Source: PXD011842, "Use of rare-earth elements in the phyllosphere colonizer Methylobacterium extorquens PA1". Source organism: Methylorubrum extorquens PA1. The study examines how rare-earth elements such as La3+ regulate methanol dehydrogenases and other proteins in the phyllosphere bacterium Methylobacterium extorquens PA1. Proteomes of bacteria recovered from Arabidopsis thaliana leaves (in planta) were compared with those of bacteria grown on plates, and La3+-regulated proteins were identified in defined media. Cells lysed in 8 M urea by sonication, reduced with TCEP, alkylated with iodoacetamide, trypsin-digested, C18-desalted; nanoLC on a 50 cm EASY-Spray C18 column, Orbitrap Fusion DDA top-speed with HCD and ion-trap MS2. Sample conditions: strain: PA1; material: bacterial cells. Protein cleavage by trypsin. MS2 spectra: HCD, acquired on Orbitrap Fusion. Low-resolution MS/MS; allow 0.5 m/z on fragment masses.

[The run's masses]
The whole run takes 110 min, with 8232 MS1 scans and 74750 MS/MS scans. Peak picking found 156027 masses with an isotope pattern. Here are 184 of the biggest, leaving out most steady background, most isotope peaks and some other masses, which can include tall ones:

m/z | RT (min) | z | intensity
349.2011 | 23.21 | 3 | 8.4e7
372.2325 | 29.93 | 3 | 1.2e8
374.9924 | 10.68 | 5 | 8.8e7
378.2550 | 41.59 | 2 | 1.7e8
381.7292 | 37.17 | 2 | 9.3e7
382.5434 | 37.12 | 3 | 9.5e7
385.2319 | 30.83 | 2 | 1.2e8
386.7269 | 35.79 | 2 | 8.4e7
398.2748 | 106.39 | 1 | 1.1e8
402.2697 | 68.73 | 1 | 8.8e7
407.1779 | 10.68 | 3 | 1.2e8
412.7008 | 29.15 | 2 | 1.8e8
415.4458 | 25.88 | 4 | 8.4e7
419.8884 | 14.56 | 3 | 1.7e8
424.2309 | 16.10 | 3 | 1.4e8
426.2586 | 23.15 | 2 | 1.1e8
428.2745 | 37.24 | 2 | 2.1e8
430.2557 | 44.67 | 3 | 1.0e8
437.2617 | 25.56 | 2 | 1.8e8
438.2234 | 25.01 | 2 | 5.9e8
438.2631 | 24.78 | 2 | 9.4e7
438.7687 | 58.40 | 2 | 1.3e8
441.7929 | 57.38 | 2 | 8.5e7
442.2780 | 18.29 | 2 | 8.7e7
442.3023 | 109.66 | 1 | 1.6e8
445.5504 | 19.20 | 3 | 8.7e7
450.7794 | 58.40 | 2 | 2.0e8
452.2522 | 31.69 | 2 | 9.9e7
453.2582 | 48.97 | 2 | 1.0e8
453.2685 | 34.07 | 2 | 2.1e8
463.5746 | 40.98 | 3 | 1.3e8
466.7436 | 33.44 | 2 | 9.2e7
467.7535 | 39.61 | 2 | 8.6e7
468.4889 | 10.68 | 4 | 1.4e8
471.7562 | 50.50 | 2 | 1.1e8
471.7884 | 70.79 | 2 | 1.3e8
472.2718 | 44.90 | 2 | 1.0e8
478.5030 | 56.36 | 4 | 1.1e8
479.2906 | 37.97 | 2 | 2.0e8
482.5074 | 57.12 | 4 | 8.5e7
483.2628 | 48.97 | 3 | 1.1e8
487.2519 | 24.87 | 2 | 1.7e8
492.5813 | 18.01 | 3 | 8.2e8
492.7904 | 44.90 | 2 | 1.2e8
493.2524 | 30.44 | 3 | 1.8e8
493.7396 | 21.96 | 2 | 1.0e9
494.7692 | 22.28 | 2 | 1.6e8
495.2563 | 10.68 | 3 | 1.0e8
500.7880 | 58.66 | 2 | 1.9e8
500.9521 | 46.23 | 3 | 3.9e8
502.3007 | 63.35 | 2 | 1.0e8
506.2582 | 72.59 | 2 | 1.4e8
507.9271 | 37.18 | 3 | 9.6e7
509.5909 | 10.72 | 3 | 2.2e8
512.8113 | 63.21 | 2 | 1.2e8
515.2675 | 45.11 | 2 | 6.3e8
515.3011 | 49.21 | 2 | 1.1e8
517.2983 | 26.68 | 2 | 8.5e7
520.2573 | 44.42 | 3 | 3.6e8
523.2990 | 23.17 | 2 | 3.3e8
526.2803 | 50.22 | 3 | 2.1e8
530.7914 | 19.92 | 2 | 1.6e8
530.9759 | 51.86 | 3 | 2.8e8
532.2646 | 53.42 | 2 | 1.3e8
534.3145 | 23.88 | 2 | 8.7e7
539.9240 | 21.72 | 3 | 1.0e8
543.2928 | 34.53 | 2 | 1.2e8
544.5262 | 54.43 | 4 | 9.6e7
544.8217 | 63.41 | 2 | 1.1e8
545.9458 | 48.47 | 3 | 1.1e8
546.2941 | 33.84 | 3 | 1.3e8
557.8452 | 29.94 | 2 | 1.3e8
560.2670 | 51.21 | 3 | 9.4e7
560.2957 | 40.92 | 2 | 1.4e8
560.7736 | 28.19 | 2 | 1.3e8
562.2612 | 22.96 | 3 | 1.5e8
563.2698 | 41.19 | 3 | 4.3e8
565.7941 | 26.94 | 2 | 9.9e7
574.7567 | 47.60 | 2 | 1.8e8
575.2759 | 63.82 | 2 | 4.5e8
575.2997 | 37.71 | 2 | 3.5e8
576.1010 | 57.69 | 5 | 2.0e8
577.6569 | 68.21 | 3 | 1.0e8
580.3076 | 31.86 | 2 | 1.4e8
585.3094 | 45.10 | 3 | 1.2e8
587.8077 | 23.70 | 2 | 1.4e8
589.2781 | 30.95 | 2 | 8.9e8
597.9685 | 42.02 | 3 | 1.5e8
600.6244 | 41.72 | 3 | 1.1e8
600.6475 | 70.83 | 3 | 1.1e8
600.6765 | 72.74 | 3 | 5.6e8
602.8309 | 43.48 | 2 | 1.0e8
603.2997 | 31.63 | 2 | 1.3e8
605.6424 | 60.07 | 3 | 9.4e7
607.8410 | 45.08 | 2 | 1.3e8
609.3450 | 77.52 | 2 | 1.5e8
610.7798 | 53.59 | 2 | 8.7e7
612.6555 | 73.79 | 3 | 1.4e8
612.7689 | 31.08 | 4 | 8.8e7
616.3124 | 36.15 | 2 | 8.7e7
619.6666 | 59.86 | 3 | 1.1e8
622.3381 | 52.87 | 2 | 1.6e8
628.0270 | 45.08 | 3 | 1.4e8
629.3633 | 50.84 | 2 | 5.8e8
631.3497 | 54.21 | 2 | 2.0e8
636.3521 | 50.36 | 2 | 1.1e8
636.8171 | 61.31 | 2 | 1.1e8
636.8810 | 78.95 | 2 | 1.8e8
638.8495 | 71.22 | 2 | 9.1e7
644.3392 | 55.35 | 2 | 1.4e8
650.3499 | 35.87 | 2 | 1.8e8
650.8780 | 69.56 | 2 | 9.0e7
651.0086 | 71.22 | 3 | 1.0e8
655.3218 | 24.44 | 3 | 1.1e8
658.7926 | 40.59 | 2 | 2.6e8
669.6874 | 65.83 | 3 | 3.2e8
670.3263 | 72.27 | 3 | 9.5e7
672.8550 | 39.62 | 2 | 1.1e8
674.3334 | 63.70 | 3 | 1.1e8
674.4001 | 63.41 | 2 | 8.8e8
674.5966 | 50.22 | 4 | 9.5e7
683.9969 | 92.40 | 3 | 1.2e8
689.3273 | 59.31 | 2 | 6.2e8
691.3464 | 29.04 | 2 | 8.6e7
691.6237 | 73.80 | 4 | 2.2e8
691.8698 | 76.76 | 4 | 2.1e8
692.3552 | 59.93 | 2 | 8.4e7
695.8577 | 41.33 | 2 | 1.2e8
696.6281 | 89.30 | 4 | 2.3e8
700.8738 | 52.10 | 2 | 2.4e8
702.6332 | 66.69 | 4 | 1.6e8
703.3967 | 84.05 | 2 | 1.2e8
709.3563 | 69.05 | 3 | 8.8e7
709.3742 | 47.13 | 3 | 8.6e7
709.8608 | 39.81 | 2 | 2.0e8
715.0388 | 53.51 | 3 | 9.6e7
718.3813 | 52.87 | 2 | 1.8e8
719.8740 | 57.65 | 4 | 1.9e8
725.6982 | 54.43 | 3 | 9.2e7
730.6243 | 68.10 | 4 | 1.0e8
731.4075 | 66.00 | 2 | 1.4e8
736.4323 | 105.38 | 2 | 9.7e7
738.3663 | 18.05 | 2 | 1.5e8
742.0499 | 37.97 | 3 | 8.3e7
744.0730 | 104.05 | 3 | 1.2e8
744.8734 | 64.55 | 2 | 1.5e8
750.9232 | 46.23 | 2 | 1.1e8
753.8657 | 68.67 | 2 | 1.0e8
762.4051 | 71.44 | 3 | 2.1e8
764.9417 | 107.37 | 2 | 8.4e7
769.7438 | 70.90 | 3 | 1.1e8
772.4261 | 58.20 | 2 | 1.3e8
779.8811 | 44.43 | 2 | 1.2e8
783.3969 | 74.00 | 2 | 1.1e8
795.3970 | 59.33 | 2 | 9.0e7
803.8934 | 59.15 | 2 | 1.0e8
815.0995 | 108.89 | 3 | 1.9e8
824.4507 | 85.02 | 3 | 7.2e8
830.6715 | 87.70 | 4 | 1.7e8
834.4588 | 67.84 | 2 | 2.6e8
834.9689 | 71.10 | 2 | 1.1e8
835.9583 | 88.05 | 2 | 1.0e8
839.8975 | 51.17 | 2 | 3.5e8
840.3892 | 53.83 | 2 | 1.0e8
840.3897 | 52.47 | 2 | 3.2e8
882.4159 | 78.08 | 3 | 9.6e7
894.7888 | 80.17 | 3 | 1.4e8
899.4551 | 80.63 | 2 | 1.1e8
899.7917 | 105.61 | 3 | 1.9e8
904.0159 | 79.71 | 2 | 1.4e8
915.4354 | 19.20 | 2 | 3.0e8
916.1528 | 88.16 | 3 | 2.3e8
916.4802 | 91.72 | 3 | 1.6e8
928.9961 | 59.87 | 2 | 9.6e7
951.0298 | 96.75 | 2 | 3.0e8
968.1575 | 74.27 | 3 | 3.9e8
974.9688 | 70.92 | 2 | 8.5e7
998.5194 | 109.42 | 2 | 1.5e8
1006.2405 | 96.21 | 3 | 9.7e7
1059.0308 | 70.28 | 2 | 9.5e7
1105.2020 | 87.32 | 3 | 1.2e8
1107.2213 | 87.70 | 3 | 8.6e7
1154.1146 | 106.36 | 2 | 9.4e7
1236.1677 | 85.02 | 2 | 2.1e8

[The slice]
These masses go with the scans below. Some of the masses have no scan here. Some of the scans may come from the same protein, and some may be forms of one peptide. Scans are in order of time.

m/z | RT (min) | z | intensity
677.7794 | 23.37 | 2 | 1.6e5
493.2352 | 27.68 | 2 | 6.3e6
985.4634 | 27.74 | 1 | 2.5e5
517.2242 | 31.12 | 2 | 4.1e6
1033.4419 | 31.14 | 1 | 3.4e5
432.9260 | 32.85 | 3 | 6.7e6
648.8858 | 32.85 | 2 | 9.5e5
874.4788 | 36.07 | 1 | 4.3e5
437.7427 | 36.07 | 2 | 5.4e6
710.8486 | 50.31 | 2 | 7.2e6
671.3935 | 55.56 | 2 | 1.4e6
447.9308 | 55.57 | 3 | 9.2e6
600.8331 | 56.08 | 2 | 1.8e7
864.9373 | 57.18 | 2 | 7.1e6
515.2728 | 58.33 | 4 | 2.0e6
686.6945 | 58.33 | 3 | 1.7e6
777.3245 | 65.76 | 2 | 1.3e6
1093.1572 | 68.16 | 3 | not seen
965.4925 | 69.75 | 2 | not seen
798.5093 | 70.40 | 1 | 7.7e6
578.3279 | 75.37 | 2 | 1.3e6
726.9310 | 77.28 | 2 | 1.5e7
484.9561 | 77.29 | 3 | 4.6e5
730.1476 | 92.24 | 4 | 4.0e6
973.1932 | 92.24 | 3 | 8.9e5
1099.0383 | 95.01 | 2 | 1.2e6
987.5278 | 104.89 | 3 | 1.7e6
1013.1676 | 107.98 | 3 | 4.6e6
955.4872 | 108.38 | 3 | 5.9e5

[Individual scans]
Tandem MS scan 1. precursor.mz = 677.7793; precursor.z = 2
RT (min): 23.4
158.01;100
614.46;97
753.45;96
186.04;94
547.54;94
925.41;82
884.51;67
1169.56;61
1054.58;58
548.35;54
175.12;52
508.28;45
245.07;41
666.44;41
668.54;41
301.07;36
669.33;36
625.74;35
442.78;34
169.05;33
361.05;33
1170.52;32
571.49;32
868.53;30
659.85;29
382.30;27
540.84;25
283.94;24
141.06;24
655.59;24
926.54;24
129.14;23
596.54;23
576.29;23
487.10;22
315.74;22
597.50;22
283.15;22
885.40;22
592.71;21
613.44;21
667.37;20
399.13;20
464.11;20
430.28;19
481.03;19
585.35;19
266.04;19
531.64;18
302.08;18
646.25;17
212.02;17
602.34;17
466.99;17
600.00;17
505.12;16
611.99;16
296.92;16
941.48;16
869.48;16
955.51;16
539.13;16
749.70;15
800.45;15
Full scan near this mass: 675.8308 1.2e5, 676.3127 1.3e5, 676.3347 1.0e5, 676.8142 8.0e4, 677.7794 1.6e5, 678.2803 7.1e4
Fragment assignments: y1 +R at 175.12; y3 +AD at 361.05; y4 +F at 508.28; y6 +GT at 666.44; y7 +S at 753.45; y8 +D at 868.53; y9 +G at 925.41; y10 +E at 1054.58; y11 +D at 1169.56; b2 +NA at 186.04; b3 +D at 301.07; b4 +E at 430.28; b5 +G at 487.10; b6 +D at 602.34; b2-NH3 at 169.05; b3-H2O at 283.15; b3-NH3 at 283.94; a2 at 158.01; y11 2+ or b6-NH3 at 585.35; prec-H2O 2+ at 668.54; y6 M+1 at 667.37; y8 M+1 at 869.48; y9 M+1 at 926.54; y11 M+1 at 1170.52
Call: NADEGDSGTFADR
Certainty: secure, 99%
Source protein: Formate dehydrogenase (KEC54_25360, A0AAX3WHX1, Methylorubrum extorquens)

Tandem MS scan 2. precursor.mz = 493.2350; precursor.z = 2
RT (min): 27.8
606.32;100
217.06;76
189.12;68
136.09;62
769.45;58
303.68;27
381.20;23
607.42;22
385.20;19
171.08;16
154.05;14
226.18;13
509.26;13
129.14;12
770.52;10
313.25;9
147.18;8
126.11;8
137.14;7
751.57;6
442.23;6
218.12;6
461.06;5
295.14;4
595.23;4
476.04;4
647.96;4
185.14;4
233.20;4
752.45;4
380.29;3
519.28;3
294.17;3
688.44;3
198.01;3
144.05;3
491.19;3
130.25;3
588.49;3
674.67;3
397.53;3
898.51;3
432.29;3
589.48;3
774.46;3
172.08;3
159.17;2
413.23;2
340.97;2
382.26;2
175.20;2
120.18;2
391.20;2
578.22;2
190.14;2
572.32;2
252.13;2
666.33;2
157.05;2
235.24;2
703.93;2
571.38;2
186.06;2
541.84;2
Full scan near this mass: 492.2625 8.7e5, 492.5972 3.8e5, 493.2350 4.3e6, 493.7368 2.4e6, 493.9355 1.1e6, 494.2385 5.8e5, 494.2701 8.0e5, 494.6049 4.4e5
Fragment assignments: y1 +K at 147.18; y2 +F at 294.17; y3 +S at 381.20; y4 +Q at 509.26; y5 +P at 606.32; y5 2+ at 303.68; y6 +Y at 769.45; y6 2+ at 385.20; y7 +E at 898.51; b2 +SE at 217.06; y1-H2O at 129.14; y4-H2O at 491.19; a2 at 189.12; Imm-F at 120.18; Imm-Y at 136.09; y3 M+1 at 382.26; y5 M+1 at 607.42; y6 M+1 at 770.52
Call: SEYPQSFK
Certainty: secure, 99%
Source protein: Formate dehydrogenase (KEC54_25360, A0AAX3WHX1, Methylorubrum extorquens)

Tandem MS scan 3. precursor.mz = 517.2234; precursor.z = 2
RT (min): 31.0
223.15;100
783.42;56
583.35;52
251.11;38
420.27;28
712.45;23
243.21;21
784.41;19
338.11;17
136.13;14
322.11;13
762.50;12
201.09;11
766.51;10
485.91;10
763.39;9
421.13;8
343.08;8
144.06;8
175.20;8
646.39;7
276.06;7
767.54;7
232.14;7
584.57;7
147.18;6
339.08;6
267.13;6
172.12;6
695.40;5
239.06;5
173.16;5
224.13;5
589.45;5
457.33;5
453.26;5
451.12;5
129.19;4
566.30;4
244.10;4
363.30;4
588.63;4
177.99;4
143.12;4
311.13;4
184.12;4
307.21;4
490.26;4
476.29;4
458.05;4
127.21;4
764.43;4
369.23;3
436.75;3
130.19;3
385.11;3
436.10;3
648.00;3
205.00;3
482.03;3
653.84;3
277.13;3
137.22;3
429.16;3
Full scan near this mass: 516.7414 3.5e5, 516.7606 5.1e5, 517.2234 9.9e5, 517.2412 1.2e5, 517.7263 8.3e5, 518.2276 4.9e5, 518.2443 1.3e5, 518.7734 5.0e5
Fragment assignments: y1 +R at 175.20; y2 +G at 232.14; y3 +M at 363.30; y4 +G at 420.27; y5 +Y at 583.35; y6 +E at 712.45; y7 +A at 783.42; b2 +SY at 251.11; b3 +A at 322.11; y5-NH3 at 566.30; a2 at 223.15; Imm-Y at 136.13; y4 M+1 at 421.13
Call: SYAEYGMGR
Certainty: secure, 99%
Source protein: Formate dehydrogenase (KEC54_25360, A0AAX3WHX1, Methylorubrum extorquens)

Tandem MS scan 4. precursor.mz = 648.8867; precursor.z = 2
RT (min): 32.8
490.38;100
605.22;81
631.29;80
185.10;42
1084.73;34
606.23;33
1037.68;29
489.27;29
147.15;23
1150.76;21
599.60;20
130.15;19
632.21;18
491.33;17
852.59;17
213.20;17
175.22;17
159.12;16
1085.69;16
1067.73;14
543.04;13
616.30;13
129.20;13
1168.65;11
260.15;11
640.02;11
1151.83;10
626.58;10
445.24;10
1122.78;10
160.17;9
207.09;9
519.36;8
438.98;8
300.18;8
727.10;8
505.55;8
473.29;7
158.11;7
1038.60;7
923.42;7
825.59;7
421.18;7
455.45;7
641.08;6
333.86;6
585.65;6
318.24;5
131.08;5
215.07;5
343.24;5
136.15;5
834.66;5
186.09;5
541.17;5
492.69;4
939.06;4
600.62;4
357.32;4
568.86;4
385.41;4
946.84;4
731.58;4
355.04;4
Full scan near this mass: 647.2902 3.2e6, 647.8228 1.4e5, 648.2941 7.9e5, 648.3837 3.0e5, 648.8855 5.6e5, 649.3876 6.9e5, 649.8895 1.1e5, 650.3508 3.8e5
Fragment assignments: y1 +K at 147.15; y2 +L at 260.15; y4 +AN at 445.24; y10 at 1084.73; y10 2+ at 543.04; y11 2+ +I at 599.60; b2 +VI at 213.20; b3 +S at 300.18; b6 +GIR at 626.58; b8 +PE at 852.59; b10 +AN at 1037.68; b10 2+ at 519.36; b11 +L at 1150.76; y1-H2O at 129.20; y1-NH3 at 130.15; y9-H2O 2+ at 490.38; y10-NH3 at 1067.73; b8-H2O at 834.66; a2 at 185.10; a11 at 1122.78; prec-H2O 2+ at 640.02; b10 M+1 at 1038.60; y10 M+1 at 1085.69; b11 M+1 at 1151.83
Call: VISGIRPEANLK
Certainty: secure, 99%
Source protein: Formate dehydrogenase (KEC54_25360, A0AAX3WHX1, Methylorubrum extorquens)

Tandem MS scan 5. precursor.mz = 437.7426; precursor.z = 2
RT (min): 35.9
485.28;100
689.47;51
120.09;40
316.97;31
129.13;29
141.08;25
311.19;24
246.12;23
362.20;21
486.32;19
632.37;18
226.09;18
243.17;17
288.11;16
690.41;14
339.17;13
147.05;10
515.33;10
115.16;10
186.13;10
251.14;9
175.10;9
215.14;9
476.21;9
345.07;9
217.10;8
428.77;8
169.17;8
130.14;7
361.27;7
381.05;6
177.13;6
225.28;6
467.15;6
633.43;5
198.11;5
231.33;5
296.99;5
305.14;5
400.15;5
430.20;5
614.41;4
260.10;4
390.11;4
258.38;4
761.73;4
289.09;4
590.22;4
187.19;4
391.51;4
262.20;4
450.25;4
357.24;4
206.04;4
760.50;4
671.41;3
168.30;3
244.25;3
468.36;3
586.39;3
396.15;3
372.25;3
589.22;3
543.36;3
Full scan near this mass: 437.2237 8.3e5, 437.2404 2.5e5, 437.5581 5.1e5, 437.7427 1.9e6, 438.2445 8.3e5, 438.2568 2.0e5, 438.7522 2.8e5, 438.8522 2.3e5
Fragment assignments: y1 +K at 147.05; y5 at 485.28; y6 +F at 632.37; y6 2+ at 316.97; y7 +G at 689.47; y8 +A at 760.50; b2 +GG at 115.16; b3 +A at 186.13; b4 +G at 243.17; b5 +F at 390.11; y1-H2O at 129.13; y6-H2O at 614.41; y7-H2O at 671.41; b4-NH3 at 226.09; a4 at 215.14; a5 at 362.20; prec-H2O 2+ at 428.77; Imm-F at 120.09; y5 M+1 at 486.32; y6 M+1 at 633.43; y7 M+1 at 690.41
Call: GGAGFPAGIK
Certainty: secure, 99%
Source protein: Formate dehydrogenase (KEC54_25360, A0AAX3WHX1, Methylorubrum extorquens)

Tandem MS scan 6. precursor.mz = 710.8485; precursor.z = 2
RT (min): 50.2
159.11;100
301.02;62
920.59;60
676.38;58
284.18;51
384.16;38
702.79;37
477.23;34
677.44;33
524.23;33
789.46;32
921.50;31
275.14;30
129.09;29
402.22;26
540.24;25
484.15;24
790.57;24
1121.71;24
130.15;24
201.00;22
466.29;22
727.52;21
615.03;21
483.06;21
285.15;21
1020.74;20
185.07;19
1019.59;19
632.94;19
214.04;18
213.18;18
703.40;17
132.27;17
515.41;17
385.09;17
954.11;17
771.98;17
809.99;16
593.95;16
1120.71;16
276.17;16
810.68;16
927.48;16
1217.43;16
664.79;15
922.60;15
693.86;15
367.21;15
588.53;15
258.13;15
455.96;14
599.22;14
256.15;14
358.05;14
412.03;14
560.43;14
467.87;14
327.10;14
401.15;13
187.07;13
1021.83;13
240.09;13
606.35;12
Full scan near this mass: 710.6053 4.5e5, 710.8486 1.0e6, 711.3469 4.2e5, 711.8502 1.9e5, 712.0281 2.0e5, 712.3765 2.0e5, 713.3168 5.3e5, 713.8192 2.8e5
Fragment assignments: y2 +QK at 275.14; y4 +SD at 477.23; y6 +AQ at 676.38; y7 +L at 789.46; y8 +M at 920.59; y9 +V at 1019.59; y10 +T at 1120.71; b2 +WN at 301.02; b3 +T at 402.22; y1-H2O at 129.09; b2-NH3 at 284.18; b3-H2O at 384.16; b8-NH3 at 927.48; prec-NH3 2+ at 702.79; y6 M+1 at 677.44; y8 M+1 at 921.50
Call: WNTVMLAQSDQK
Certainty: secure, 99%
Source protein: Formate dehydrogenase (KEC54_25360, A0AAX3WHX1, Methylorubrum extorquens)

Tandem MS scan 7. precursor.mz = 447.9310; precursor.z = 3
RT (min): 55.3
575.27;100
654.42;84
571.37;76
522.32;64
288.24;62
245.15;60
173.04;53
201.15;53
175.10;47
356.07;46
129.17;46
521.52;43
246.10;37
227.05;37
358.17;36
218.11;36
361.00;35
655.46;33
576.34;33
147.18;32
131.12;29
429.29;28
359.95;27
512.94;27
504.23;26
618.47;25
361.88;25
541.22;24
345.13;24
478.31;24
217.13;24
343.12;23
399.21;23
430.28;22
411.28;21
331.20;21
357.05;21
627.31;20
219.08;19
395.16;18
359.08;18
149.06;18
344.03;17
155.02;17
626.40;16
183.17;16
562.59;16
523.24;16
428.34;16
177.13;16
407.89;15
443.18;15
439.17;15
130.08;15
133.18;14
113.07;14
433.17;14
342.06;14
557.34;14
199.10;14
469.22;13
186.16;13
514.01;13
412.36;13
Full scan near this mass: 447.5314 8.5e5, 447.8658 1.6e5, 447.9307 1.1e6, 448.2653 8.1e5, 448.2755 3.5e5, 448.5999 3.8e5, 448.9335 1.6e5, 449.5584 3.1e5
Fragment assignments: y1 +K at 147.18; y2 +A at 218.11; y3 +L at 331.20; y4 +F at 478.31; y5 +P at 575.27; y9 2+ at 522.32; b6 at 654.42; y1-H2O at 129.17; y5-H2O at 557.34; y5 M+1 at 576.34; b6 M+1 at 655.46
Call: LGKPEEIPFLAK
Certainty: secure, 99%
Source protein: Formate dehydrogenase (KEC54_25360, A0AAX3WHX1, Methylorubrum extorquens)

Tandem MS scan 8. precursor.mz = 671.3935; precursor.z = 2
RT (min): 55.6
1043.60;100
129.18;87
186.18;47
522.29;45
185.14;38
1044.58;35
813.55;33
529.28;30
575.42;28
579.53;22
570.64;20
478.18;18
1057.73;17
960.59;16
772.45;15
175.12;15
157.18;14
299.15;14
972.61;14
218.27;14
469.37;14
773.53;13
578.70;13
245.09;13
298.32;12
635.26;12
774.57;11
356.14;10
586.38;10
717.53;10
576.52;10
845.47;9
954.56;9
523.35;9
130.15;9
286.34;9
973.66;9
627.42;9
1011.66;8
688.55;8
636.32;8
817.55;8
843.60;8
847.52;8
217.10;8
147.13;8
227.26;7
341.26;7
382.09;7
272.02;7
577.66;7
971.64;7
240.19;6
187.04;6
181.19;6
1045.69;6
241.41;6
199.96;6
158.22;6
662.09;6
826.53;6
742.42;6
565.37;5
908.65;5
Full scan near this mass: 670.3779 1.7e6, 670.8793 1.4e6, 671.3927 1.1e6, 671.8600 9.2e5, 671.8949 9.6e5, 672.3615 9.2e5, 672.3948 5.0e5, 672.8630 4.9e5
Same neutral mass as scan 7, at another charge and at about the same time. Recurring here: that scan's y1, y2, y4, y5 and y9 2+.
Fragment assignments: y1 +K at 147.13; y2 +A at 218.27; y4 +FL at 478.18; y5 +P at 575.42; y6 +I at 688.55; y7 +E at 817.55; y9 +PE at 1043.60; y9 2+ at 522.29; y10 2+ +K at 586.38; b3 +LGK at 299.15; b9 at 1011.66; y1-H2O at 129.18; b8-NH3 at 847.52; y5 M+1 at 576.52; y9 M+1 at 1044.58
Call: LGKPEEIPFLAK
Certainty: secure, 99%
Source protein: Formate dehydrogenase (KEC54_25360, A0AAX3WHX1, Methylorubrum extorquens)

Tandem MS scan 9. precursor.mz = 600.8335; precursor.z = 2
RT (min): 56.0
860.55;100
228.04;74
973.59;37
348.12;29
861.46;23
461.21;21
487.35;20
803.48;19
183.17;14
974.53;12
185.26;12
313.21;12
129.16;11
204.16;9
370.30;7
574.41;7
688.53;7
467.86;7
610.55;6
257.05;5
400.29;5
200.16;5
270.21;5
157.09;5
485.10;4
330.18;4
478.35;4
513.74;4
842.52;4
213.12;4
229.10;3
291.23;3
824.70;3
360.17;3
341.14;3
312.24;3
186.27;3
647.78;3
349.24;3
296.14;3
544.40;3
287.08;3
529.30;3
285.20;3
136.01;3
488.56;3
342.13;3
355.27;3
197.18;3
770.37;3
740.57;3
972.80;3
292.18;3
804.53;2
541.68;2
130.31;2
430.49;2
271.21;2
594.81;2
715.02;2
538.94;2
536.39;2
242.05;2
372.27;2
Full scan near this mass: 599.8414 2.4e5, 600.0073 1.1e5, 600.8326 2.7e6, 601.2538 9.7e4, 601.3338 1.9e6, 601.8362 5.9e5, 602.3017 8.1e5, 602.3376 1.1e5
Fragment assignments: y2 +GK at 204.16; y3 +S at 291.23; y4 +G at 348.12; y5 +L at 461.21; y6 +I at 574.41; y7 +N at 688.53; y8 +D at 803.48; y9 +G at 860.55; y10 +L at 973.59; y10 2+ at 487.35; b2 +AG at 129.16; b3 +V at 228.04; b4 +L at 341.14; b8 at 740.57; y4-H2O at 330.18; y9-H2O at 842.52; a3 at 200.16; a4 at 313.21; a5 at 370.30; y8 M+1 at 804.53; y9 M+1 at 861.46; y10 M+1 at 974.53
Call: AGVLGDNILGSGK
Certainty: secure, 99%
Source protein: Formate dehydrogenase (KEC54_25360, A0AAX3WHX1, Methylorubrum extorquens)

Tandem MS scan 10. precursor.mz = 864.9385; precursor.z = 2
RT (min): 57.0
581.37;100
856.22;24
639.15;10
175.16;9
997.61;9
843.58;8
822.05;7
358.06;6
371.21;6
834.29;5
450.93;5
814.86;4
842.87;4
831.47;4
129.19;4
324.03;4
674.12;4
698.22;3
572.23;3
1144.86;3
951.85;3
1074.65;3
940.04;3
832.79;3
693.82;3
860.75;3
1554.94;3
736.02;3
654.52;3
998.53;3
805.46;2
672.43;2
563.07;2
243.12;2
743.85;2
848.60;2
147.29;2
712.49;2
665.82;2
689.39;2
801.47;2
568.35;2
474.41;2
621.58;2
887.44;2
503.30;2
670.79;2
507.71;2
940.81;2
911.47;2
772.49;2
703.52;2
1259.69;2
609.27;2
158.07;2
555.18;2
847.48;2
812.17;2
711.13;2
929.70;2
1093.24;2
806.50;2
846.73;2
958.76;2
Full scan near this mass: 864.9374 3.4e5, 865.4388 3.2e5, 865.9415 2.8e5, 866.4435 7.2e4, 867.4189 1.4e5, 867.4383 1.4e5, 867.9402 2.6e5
Fragment assignments: y1 +R at 175.16; y3 +PV at 371.21; y8 at 843.58; y9 2+ +G at 450.93; y11 2+ +GG at 507.71; y12 2+ +F at 581.37; y13 2+ +D at 639.15; b3 +(pyro)-QVI at 324.03; b5 +ED at 568.35; b7 +FG at 772.49; b16 at 1554.94; y6-NH3 at 654.52; y11-NH3 at 997.61; b6-NH3 at 698.22; a8 at 801.47; prec-H2O 2+ at 856.22; y11-NH3 M+1 at 998.53
Call: (pyro)-QVIEDFGGGTASGRPVR
Certainty: secure, 99%
Source protein: Formate dehydrogenase (KEC54_25360, A0AAX3WHX1, Methylorubrum extorquens)

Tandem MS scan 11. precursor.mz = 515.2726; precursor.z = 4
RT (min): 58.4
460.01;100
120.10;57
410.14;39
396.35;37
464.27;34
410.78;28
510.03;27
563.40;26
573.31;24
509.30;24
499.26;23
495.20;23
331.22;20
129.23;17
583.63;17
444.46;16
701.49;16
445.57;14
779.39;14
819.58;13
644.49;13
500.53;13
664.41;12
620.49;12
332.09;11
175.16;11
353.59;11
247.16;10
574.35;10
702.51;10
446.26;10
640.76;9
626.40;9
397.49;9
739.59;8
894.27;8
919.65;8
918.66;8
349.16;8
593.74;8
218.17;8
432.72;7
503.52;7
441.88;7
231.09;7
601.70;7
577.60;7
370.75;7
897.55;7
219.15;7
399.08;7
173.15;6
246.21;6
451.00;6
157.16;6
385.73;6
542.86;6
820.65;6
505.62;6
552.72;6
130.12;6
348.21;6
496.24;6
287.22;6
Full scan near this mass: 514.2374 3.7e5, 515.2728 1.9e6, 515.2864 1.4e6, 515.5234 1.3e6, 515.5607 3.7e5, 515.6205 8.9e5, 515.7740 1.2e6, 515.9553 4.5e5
Fragment assignments: y2 +AK at 218.17; y3 +M at 349.16; y3 2+ at 175.16; y4 +D at 464.27; y5 +V at 563.40; y6 +T at 664.41; y7 +D at 779.39; y11 2+ at 620.49; b9 at 819.58; b9 2+ at 410.14; b10 +V at 918.66; b10 2+ at 460.01; b11 2+ +V at 509.30; b13 2+ +FD at 640.76; y1-H2O at 129.23; y3-H2O at 331.22; y4-H2O at 446.26; b10-H2O 2+ at 451.00; b11-H2O 2+ at 500.53; b15-H2O 2+ at 739.59; Imm-F at 120.10; b9 M+1 at 820.65
Call: KGLVGHGGIVVFDDTVDMAK
Certainty: secure, 99%
Source protein: Formate dehydrogenase (KEC54_25360, A0AAX3WHX1, Methylorubrum extorquens)

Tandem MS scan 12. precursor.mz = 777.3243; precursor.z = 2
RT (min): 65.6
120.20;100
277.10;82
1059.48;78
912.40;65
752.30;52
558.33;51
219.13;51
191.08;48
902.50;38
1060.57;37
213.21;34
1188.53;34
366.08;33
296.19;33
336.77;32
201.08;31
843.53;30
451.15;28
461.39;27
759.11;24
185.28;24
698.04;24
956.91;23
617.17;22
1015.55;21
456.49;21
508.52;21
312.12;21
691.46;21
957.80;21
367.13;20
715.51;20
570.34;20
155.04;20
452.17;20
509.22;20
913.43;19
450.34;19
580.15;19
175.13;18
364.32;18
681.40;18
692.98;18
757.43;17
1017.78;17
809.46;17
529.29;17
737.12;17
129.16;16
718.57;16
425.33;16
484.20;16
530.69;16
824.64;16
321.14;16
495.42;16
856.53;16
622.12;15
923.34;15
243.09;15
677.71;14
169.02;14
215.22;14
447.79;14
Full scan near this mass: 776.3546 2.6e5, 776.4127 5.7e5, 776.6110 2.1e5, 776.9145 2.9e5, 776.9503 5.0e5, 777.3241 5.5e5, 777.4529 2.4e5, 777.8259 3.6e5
Fragment assignments: y3 +C(cam)GK at 364.32; y4 +S at 451.15; y5 +E at 580.15; y6 +T at 681.40; y7 +A at 752.30; y8 +C(cam) at 912.40; y9 +F at 1059.48; y10 +E at 1188.53; b2 +FA at 219.13; b3 +F at 366.08; y1-H2O at 129.16; b2-H2O at 201.08; a2 at 191.08; y8 M+1 at 913.43; y9 M+1 at 1060.57
Call: FAFEFC(cam)ATESC(cam)GK
Certainty: secure, 99%
Source protein: Formate dehydrogenase (KEC54_25360, A0AAX3WHX1, Methylorubrum extorquens)

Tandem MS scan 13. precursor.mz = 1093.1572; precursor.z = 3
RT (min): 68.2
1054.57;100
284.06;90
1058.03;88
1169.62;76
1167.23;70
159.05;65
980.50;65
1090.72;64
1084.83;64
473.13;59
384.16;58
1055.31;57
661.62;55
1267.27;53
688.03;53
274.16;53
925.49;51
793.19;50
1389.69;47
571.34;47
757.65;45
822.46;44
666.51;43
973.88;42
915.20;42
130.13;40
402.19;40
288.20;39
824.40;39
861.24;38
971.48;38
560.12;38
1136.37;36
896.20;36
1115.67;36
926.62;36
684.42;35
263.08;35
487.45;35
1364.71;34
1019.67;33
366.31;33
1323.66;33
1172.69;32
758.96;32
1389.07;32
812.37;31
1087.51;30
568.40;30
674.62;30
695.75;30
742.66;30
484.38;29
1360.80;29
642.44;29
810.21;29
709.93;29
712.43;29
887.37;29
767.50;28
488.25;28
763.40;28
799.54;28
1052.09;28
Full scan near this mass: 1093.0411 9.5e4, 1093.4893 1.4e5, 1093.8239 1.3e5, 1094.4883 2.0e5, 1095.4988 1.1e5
Against scan 1, the neutral mass is about 1922.91 Da heavier. The peaks in common include scan 1's y6, y9, y10 and y11.
Fragment assignments: y6 at 666.51; y9 +GDS at 925.49; y10 +E at 1054.57; y11 +D at 1169.62; y23 2+ at 1267.27; y24 2+ +L at 1323.66; y25 2+ +M at 1389.07; b3 +WNT at 402.19; b17 2+ at 1019.67; b18 2+ +A at 1055.31; b4-NH3 at 484.38; b7-NH3 at 799.54; prec-H2O 3+ at 1087.51; Imm-W at 159.05; y9 M+1 at 926.62
Call: WNTVMLAQSDQKYVVC(cam)NADEGDSGTFADR
Certainty: probable, 90%
Source protein: Formate dehydrogenase (KEC54_25360, A0AAX3WHX1, Methylorubrum extorquens)

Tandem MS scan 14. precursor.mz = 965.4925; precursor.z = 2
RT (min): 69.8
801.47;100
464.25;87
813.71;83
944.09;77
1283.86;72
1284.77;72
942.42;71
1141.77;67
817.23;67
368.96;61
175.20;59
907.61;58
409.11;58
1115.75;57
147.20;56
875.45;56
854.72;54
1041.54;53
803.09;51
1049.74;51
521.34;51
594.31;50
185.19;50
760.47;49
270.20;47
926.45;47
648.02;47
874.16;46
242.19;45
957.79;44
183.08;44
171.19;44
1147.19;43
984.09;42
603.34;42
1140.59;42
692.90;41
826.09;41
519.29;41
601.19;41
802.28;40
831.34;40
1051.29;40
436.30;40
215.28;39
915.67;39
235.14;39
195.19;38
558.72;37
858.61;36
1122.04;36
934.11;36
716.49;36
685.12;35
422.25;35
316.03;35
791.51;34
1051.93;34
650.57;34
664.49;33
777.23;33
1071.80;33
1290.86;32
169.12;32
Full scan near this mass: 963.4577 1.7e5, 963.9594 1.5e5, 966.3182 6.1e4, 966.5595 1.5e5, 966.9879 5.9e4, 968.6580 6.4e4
Fragment assignments: y1 +K at 147.20; y6 at 664.49; y9 +FDD at 1041.54; y10 +V at 1140.59; b2 +GL at 171.19; b3 +V at 270.20; b6 +GHG at 521.34; a3 at 242.19; y4 or b5 at 464.25
Call: GLVGHGGIVVFDDTVDMAK
Certainty: secure, 99%
Source protein: Formate dehydrogenase (KEC54_25360, A0AAX3WHX1, Methylorubrum extorquens)

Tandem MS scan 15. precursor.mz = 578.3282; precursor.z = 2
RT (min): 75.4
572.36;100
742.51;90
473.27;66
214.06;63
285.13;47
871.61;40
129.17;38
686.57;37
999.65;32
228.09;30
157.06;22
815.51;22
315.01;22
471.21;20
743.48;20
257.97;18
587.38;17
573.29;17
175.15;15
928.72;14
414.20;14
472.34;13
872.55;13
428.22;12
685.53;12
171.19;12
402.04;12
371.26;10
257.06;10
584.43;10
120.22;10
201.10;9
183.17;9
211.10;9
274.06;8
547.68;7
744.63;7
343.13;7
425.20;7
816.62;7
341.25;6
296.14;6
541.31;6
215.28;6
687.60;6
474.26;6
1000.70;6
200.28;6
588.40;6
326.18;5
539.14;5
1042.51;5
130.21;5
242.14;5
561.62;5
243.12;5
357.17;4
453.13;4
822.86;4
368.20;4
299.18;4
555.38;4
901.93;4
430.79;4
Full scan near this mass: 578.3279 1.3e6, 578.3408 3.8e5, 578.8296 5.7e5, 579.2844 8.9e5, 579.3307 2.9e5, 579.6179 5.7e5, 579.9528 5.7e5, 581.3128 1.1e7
Fragment assignments: y1 +R at 175.15; y2 +V at 274.06; y4 +AQ at 473.27; y5 +V at 572.36; y6 +I at 685.53; y6 2+ at 343.13; y7 +G at 742.51; y8 +E at 871.61; y10 +GA at 999.65; b1 +(carb)-L at 157.06; b2 +G at 214.06; b3 +A at 285.13; b4 +E at 414.20; b5 +G at 471.21; b6 +I at 584.43; y5-NH3 at 555.38; b5-H2O at 453.13; a1 at 129.17; a3 or y2-NH3 at 257.06; y4 M+1 at 474.26; y5 M+1 at 573.29; y7 M+1 at 743.48; y8 M+1 at 872.55; y10 M+1 at 1000.70
Call: (carb)-LGAEGIVAQVR
Certainty: probable, 90%
Source protein: Formate dehydrogenase (KEC54_25360, A0AAX3WHX1, Methylorubrum extorquens)

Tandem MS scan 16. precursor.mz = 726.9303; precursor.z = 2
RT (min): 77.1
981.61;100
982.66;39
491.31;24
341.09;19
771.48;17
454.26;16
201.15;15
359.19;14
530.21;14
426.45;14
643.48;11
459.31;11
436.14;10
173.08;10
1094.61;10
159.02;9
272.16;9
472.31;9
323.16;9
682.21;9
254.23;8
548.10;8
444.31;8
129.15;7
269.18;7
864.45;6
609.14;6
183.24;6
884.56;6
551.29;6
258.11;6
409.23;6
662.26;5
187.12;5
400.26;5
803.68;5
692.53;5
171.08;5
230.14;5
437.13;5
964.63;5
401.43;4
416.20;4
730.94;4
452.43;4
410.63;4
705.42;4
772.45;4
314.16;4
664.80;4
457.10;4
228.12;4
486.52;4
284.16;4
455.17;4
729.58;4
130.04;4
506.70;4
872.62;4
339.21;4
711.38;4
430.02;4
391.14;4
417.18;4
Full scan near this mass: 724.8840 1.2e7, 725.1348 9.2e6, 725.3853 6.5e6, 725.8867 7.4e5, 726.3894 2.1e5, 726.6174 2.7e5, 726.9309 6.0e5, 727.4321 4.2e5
Fragment assignments: y4 at 459.31; y5 +A at 530.21; y6 +L at 643.48; y7 +Q at 771.48; y8 +I at 884.56; y9 +P at 981.61; y9 2+ at 491.31; y10 +L at 1094.61; y10 2+ at 548.10; b2 +SL at 201.15; b3 +G at 258.11; b4 +T at 359.19; b5 +L at 472.31; y9-NH3 at 964.63; b2-H2O at 183.24; b4-H2O at 341.09; b5-H2O at 454.26; b6-H2O at 551.29; a2 at 173.08; a3 at 230.14; a5 at 444.31; b5-H2O M+1 at 455.17; y7 M+1 at 772.45; y9 M+1 at 982.66
Call: SLGTLPIQLAGNIR
Certainty: secure, 99%
Source protein: Formate dehydrogenase (KEC54_25360, A0AAX3WHX1, Methylorubrum extorquens)

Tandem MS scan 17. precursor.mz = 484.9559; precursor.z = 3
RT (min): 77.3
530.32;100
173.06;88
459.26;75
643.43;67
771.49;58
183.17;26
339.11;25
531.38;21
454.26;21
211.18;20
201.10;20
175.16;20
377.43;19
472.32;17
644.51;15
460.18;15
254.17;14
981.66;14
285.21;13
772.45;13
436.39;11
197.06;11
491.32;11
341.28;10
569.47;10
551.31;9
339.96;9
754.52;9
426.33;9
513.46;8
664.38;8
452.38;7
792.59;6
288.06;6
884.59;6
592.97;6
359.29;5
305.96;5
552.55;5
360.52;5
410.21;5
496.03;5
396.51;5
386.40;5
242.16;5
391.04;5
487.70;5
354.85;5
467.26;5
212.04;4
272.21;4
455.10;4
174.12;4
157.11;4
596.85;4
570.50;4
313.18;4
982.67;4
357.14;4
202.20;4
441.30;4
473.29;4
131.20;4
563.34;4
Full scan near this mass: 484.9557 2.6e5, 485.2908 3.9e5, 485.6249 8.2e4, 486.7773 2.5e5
The same neutral mass as scan 16, at another charge and at about the same time. Shared peaks include that scan's b5, y4, y5, y6, y7, y8, y9 and y9 2+.
Fragment assignments: y1 +R at 175.16; y4 +GNI at 459.26; y5 +A at 530.32; y6 +L at 643.43; y7 +Q at 771.49; y7 2+ at 386.40; y8 +I at 884.59; y9 +P at 981.66; y9 2+ at 491.32; b2 +SL at 201.10; b4 +GT at 359.29; b5 +L at 472.32; b6 +P at 569.47; b6 2+ at 285.21; y1-H2O at 157.11; y4-H2O at 441.30; b2-H2O at 183.17; b4-H2O at 341.28; b5-H2O at 454.26; b6-H2O at 551.31; a2 at 173.06; b5-H2O M+1 at 455.10; y4 M+1 at 460.18; b5 M+1 at 473.29; y5 M+1 at 531.38; b6 M+1 at 570.50; y6 M+1 at 644.51; y7 M+1 at 772.45; y9 M+1 at 982.67
Call: SLGTLPIQLAGNIR
Certainty: secure, 99%
Source protein: Formate dehydrogenase (KEC54_25360, A0AAX3WHX1, Methylorubrum extorquens)

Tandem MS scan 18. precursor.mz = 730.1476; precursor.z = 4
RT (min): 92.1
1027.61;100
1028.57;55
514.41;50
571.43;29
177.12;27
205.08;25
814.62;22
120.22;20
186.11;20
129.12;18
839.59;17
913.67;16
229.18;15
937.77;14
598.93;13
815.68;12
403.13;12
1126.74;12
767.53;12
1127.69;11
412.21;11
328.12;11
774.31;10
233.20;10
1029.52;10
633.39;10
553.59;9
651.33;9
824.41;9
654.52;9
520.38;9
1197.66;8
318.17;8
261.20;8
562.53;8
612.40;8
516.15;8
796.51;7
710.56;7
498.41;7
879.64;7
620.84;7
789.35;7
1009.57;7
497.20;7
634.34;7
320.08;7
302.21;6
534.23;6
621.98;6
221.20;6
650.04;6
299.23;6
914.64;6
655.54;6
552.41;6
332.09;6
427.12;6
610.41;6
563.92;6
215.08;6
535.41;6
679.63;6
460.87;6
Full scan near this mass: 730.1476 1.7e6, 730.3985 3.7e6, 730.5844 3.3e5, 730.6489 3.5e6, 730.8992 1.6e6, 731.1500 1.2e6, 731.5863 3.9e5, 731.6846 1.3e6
Fragment assignments: y4 at 412.21; y6 +LE at 654.52; y6 2+ at 328.12; y7 +I at 767.53; y10 +VPY at 1126.74; y10 2+ at 563.92; y11 +A at 1197.66; y12 2+ +T at 650.04; y14 2+ +TF at 774.31; y15 2+ +M at 839.59; b2 +GF at 205.08; b3 +L at 318.17; b8 at 814.62; b9 +V at 913.67; b11 2+ +NN at 571.43; y1-H2O at 129.12; b8-H2O at 796.51; a2 at 177.12; b10 2+ or y9 2+ at 514.41; y9 or b10 at 1027.61; Imm-F at 120.22; b8 M+1 at 815.68; b9 M+1 at 914.64
Call: GFLGKPTLVNNVMTFTAVPYILEHGAK
Certainty: secure, 99%
Source protein: Formate dehydrogenase (KEC54_25360, A0AAX3WHX1, Methylorubrum extorquens)

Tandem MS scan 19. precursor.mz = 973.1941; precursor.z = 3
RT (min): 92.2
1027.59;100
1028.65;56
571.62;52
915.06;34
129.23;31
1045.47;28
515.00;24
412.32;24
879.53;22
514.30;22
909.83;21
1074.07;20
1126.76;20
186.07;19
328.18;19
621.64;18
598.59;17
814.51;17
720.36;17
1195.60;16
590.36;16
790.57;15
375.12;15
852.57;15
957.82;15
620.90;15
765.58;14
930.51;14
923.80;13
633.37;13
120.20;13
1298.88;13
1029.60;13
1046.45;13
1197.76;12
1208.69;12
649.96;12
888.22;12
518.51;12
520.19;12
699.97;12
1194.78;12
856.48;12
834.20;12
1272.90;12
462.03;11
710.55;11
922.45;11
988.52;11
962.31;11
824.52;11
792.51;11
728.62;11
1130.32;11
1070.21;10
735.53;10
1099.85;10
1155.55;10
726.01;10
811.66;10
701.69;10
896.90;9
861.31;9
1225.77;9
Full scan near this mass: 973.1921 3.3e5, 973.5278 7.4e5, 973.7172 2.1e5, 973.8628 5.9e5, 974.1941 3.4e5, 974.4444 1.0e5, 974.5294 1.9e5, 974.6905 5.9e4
The same neutral mass as scan 18, at another charge and at about the same time. The peaks in common include scan 18's b8, b11 2+, y4, y10, y11 and y12 2+.
Fragment assignments: y4 at 412.32; y8 at 930.51; y10 +VP at 1126.76; y11 +A at 1197.76; y12 +T at 1298.88; y12 2+ at 649.96; b8 at 814.51; b11 2+ +VNN at 571.62; b12 2+ +V at 620.90; b16 2+ at 861.31; y1-H2O at 129.23; b10 2+ or y9 2+ at 514.30; y9 or b10 at 1027.59; Imm-F at 120.20
Call: GFLGKPTLVNNVMTFTAVPYILEHGAK
Certainty: probable, 90%
Source protein: Formate dehydrogenase (KEC54_25360, A0AAX3WHX1, Methylorubrum extorquens)

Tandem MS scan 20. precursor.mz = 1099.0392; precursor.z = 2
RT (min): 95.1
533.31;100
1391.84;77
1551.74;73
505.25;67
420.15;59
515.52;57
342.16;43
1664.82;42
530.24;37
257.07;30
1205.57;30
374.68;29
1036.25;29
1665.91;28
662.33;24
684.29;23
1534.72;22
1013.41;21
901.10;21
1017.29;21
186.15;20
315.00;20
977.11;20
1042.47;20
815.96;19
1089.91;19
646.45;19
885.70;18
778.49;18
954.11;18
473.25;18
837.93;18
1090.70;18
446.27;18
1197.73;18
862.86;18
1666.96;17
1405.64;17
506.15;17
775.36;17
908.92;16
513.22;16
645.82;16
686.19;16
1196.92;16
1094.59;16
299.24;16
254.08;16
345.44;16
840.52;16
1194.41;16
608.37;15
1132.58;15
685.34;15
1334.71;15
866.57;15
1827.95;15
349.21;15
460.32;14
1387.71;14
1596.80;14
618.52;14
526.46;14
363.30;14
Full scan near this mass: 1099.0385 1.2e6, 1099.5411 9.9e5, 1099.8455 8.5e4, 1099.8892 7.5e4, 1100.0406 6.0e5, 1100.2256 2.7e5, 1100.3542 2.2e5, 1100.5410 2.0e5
Fragment assignments: y4 at 446.27; y6 +ES at 662.33; y7 +L at 775.36; y11 at 1205.57; y12 +E at 1334.71; y13 +G at 1391.84; y14 +C(cam) at 1551.74; y15 +I at 1664.82; y16 +Y at 1827.95; y20 2+ at 1042.47; b4 at 299.24; b7 +AYI at 646.45; y2-H2O at 186.15; y14-NH3 at 1534.72; a5 at 342.16; a6 at 505.25; a8 at 778.49; y5 or b6 at 533.31; prec-H2O 2+ at 1089.91; y15 M+1 at 1665.91
Call: LGAGAYIC(cam)GEETSLLESLEGK
Certainty: secure, 99%
Source protein: Formate dehydrogenase (KEC54_25360, A0AAX3WHX1, Methylorubrum extorquens)

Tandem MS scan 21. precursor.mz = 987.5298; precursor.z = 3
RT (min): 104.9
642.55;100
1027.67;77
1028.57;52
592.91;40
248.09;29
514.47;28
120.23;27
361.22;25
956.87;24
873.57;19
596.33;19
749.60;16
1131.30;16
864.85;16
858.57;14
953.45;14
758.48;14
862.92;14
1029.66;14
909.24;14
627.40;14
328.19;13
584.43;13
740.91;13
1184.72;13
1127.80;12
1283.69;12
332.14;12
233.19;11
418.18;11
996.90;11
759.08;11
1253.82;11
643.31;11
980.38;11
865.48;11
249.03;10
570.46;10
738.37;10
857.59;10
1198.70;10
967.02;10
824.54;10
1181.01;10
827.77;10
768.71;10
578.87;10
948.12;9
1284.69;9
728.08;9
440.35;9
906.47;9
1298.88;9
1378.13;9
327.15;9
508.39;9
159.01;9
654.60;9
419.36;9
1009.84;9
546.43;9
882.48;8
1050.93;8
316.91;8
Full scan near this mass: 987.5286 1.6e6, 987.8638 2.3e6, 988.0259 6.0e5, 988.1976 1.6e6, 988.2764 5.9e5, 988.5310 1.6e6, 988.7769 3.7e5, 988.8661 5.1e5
Compared with scan 18, this peptide measures about 43.01 Da heavier. Shifted by that mass, divided by the ion's charge: scan 18's b2 to 248.09, b3 to 361.22, b8 to 857.59, b11 2+ to 592.91.
Fragment assignments: y9 at 1027.67; y9 2+ at 514.47; y12 +TAV at 1298.88; b2 +(carb)-GF at 248.09; b3 +L at 361.22; b4 +G at 418.18; b5 +K at 546.43; b8 +PTL at 857.59; b11 +VNN at 1184.72; b11 2+ at 592.91; b12 +V at 1283.69; b12 2+ at 642.55; b14 2+ +MT at 758.48; b16 2+ +FT at 882.48; b16-H2O 2+ at 873.57; Imm-F at 120.23; y9 M+1 at 1028.57; b12 M+1 at 1284.69
Call: (carb)-GFLGKPTLVNNVMTFTAVPYILEHGAK
Certainty: favoured, 80%
Source protein: Formate dehydrogenase (KEC54_25360, A0AAX3WHX1, Methylorubrum extorquens), if the peptide is right

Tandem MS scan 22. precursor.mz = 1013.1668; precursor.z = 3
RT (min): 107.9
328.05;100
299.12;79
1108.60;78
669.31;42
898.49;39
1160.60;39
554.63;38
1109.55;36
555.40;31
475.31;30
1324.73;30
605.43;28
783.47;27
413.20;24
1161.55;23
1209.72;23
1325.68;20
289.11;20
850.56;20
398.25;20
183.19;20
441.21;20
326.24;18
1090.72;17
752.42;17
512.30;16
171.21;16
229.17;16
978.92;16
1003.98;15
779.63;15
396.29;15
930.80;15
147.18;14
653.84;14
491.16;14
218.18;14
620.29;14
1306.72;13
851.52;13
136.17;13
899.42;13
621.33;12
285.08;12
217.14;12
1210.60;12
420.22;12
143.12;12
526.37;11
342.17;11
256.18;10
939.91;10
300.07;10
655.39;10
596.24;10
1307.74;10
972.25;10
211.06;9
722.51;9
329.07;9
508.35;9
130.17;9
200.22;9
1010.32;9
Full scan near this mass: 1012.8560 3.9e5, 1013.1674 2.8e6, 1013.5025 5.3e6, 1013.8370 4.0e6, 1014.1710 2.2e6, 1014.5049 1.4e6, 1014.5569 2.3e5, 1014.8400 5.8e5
Fragment assignments: y1 +K at 147.18; y2 +A at 218.18; y3 +A at 289.11; y4 +M at 420.22; y5 +A at 491.16; y6 +E at 620.29; y7 +Y at 783.47; y8 +D at 898.49; y10 +PL at 1108.60; y11 2+ +T at 605.43; y12 +D at 1324.73; y17 2+ at 939.91; b2 +AV at 171.21; b3 +Q at 299.12; b4 +V at 398.25; b6 +GG at 512.30; b8 +PL at 722.51; b9 +G at 779.63; b10 +A at 850.56; b12 +YF at 1160.60; y1-NH3 at 130.17; y2-H2O at 200.22; y12-H2O at 1306.72; a2 at 143.12; y11 or b23 2+ at 1209.72; Imm-Y at 136.17; b10 M+1 at 851.52; y8 M+1 at 899.42; y10 M+1 at 1109.55; b12 M+1 at 1161.55; y12-H2O M+1 at 1307.74; y12 M+1 at 1325.68
Call: AVQVGGPLGAYFPDDLLDTPLDYEAMAAK
Certainty: secure, 99%
Source protein: Formate dehydrogenase (KEC54_25360, A0AAX3WHX1, Methylorubrum extorquens)

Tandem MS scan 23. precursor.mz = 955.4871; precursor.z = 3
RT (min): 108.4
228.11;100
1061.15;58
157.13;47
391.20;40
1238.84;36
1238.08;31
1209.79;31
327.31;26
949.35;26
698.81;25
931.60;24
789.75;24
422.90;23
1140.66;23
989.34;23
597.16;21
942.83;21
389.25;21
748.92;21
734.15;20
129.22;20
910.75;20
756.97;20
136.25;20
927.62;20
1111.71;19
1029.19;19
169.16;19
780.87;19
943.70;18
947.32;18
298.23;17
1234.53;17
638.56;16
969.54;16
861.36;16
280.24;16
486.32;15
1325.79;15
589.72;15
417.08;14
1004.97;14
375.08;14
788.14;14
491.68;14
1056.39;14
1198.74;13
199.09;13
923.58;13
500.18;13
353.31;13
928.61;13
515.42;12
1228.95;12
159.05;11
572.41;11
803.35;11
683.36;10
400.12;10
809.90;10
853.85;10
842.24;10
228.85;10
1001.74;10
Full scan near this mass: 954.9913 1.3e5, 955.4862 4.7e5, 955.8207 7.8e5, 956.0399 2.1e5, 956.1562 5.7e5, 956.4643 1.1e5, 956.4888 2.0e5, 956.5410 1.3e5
Fragment assignments: none made
Call: not identified

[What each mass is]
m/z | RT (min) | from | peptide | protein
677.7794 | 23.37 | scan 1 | NADEGDSGTFADR | Formate dehydrogenase (A0AAX3WHX1)
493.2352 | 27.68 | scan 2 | SEYPQSFK | Formate dehydrogenase (A0AAX3WHX1)
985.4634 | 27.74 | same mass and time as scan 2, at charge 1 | SEYPQSFK | Formate dehydrogenase (A0AAX3WHX1)
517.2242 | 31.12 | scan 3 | SYAEYGMGR | Formate dehydrogenase (A0AAX3WHX1)
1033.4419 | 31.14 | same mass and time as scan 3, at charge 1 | SYAEYGMGR | Formate dehydrogenase (A0AAX3WHX1)
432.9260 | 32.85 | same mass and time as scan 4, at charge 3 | VISGIRPEANLK | Formate dehydrogenase (A0AAX3WHX1)
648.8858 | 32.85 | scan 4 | VISGIRPEANLK | Formate dehydrogenase (A0AAX3WHX1)
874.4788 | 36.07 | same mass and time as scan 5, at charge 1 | GGAGFPAGIK | Formate dehydrogenase (A0AAX3WHX1)
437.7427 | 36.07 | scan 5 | GGAGFPAGIK | Formate dehydrogenase (A0AAX3WHX1)
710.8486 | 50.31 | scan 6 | WNTVMLAQSDQK | Formate dehydrogenase (A0AAX3WHX1)
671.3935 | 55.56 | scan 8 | LGKPEEIPFLAK | Formate dehydrogenase (A0AAX3WHX1)
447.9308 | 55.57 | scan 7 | LGKPEEIPFLAK | Formate dehydrogenase (A0AAX3WHX1)
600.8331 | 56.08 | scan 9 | AGVLGDNILGSGK | Formate dehydrogenase (A0AAX3WHX1)
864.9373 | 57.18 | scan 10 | (pyro)-QVIEDFGGGTASGRPVR | Formate dehydrogenase (A0AAX3WHX1)
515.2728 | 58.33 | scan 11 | KGLVGHGGIVVFDDTVDMAK | Formate dehydrogenase (A0AAX3WHX1)
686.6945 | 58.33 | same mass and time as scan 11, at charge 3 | KGLVGHGGIVVFDDTVDMAK | Formate dehydrogenase (A0AAX3WHX1)
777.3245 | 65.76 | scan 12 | FAFEFC(cam)ATESC(cam)GK | Formate dehydrogenase (A0AAX3WHX1)
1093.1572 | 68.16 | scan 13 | WNTVMLAQSDQKYVVC(cam)NADEGDSGTFADR | Formate dehydrogenase (A0AAX3WHX1)
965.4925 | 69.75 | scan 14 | GLVGHGGIVVFDDTVDMAK | Formate dehydrogenase (A0AAX3WHX1)
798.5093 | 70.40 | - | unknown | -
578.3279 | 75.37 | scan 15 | (carb)-LGAEGIVAQVR | Formate dehydrogenase (A0AAX3WHX1)
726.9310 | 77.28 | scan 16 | SLGTLPIQLAGNIR | Formate dehydrogenase (A0AAX3WHX1)
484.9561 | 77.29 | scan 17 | SLGTLPIQLAGNIR | Formate dehydrogenase (A0AAX3WHX1)
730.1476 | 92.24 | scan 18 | GFLGKPTLVNNVMTFTAVPYILEHGAK | Formate dehydrogenase (A0AAX3WHX1)
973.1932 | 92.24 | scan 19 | GFLGKPTLVNNVMTFTAVPYILEHGAK | Formate dehydrogenase (A0AAX3WHX1)
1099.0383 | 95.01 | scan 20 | LGAGAYIC(cam)GEETSLLESLEGK | Formate dehydrogenase (A0AAX3WHX1)
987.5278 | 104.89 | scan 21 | (carb)-GFLGKPTLVNNVMTFTAVPYILEHGAK (uncertain) | Formate dehydrogenase (A0AAX3WHX1), if the peptide is right
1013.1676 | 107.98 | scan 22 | AVQVGGPLGAYFPDDLLDTPLDYEAMAAK | Formate dehydrogenase (A0AAX3WHX1)
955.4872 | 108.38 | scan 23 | unknown | -

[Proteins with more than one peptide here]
- Scans 1, 2, 3, 4, 5, 6, 7, 8, 9, 10, 11, 12, 13, 14, 15, 16, 17, 18, 19, 20 and 22: 18 peptides of Formate dehydrogenase (KEC54_25360, A0AAX3WHX1, Methylorubrum extorquens). These scans cover residues 90-101, 136-146, 154-192, 224-231, 243-255, 263-283, 298-347, 362-427, 431-443 and 461-472 of its 519 residues. Scan 21 may belong here too.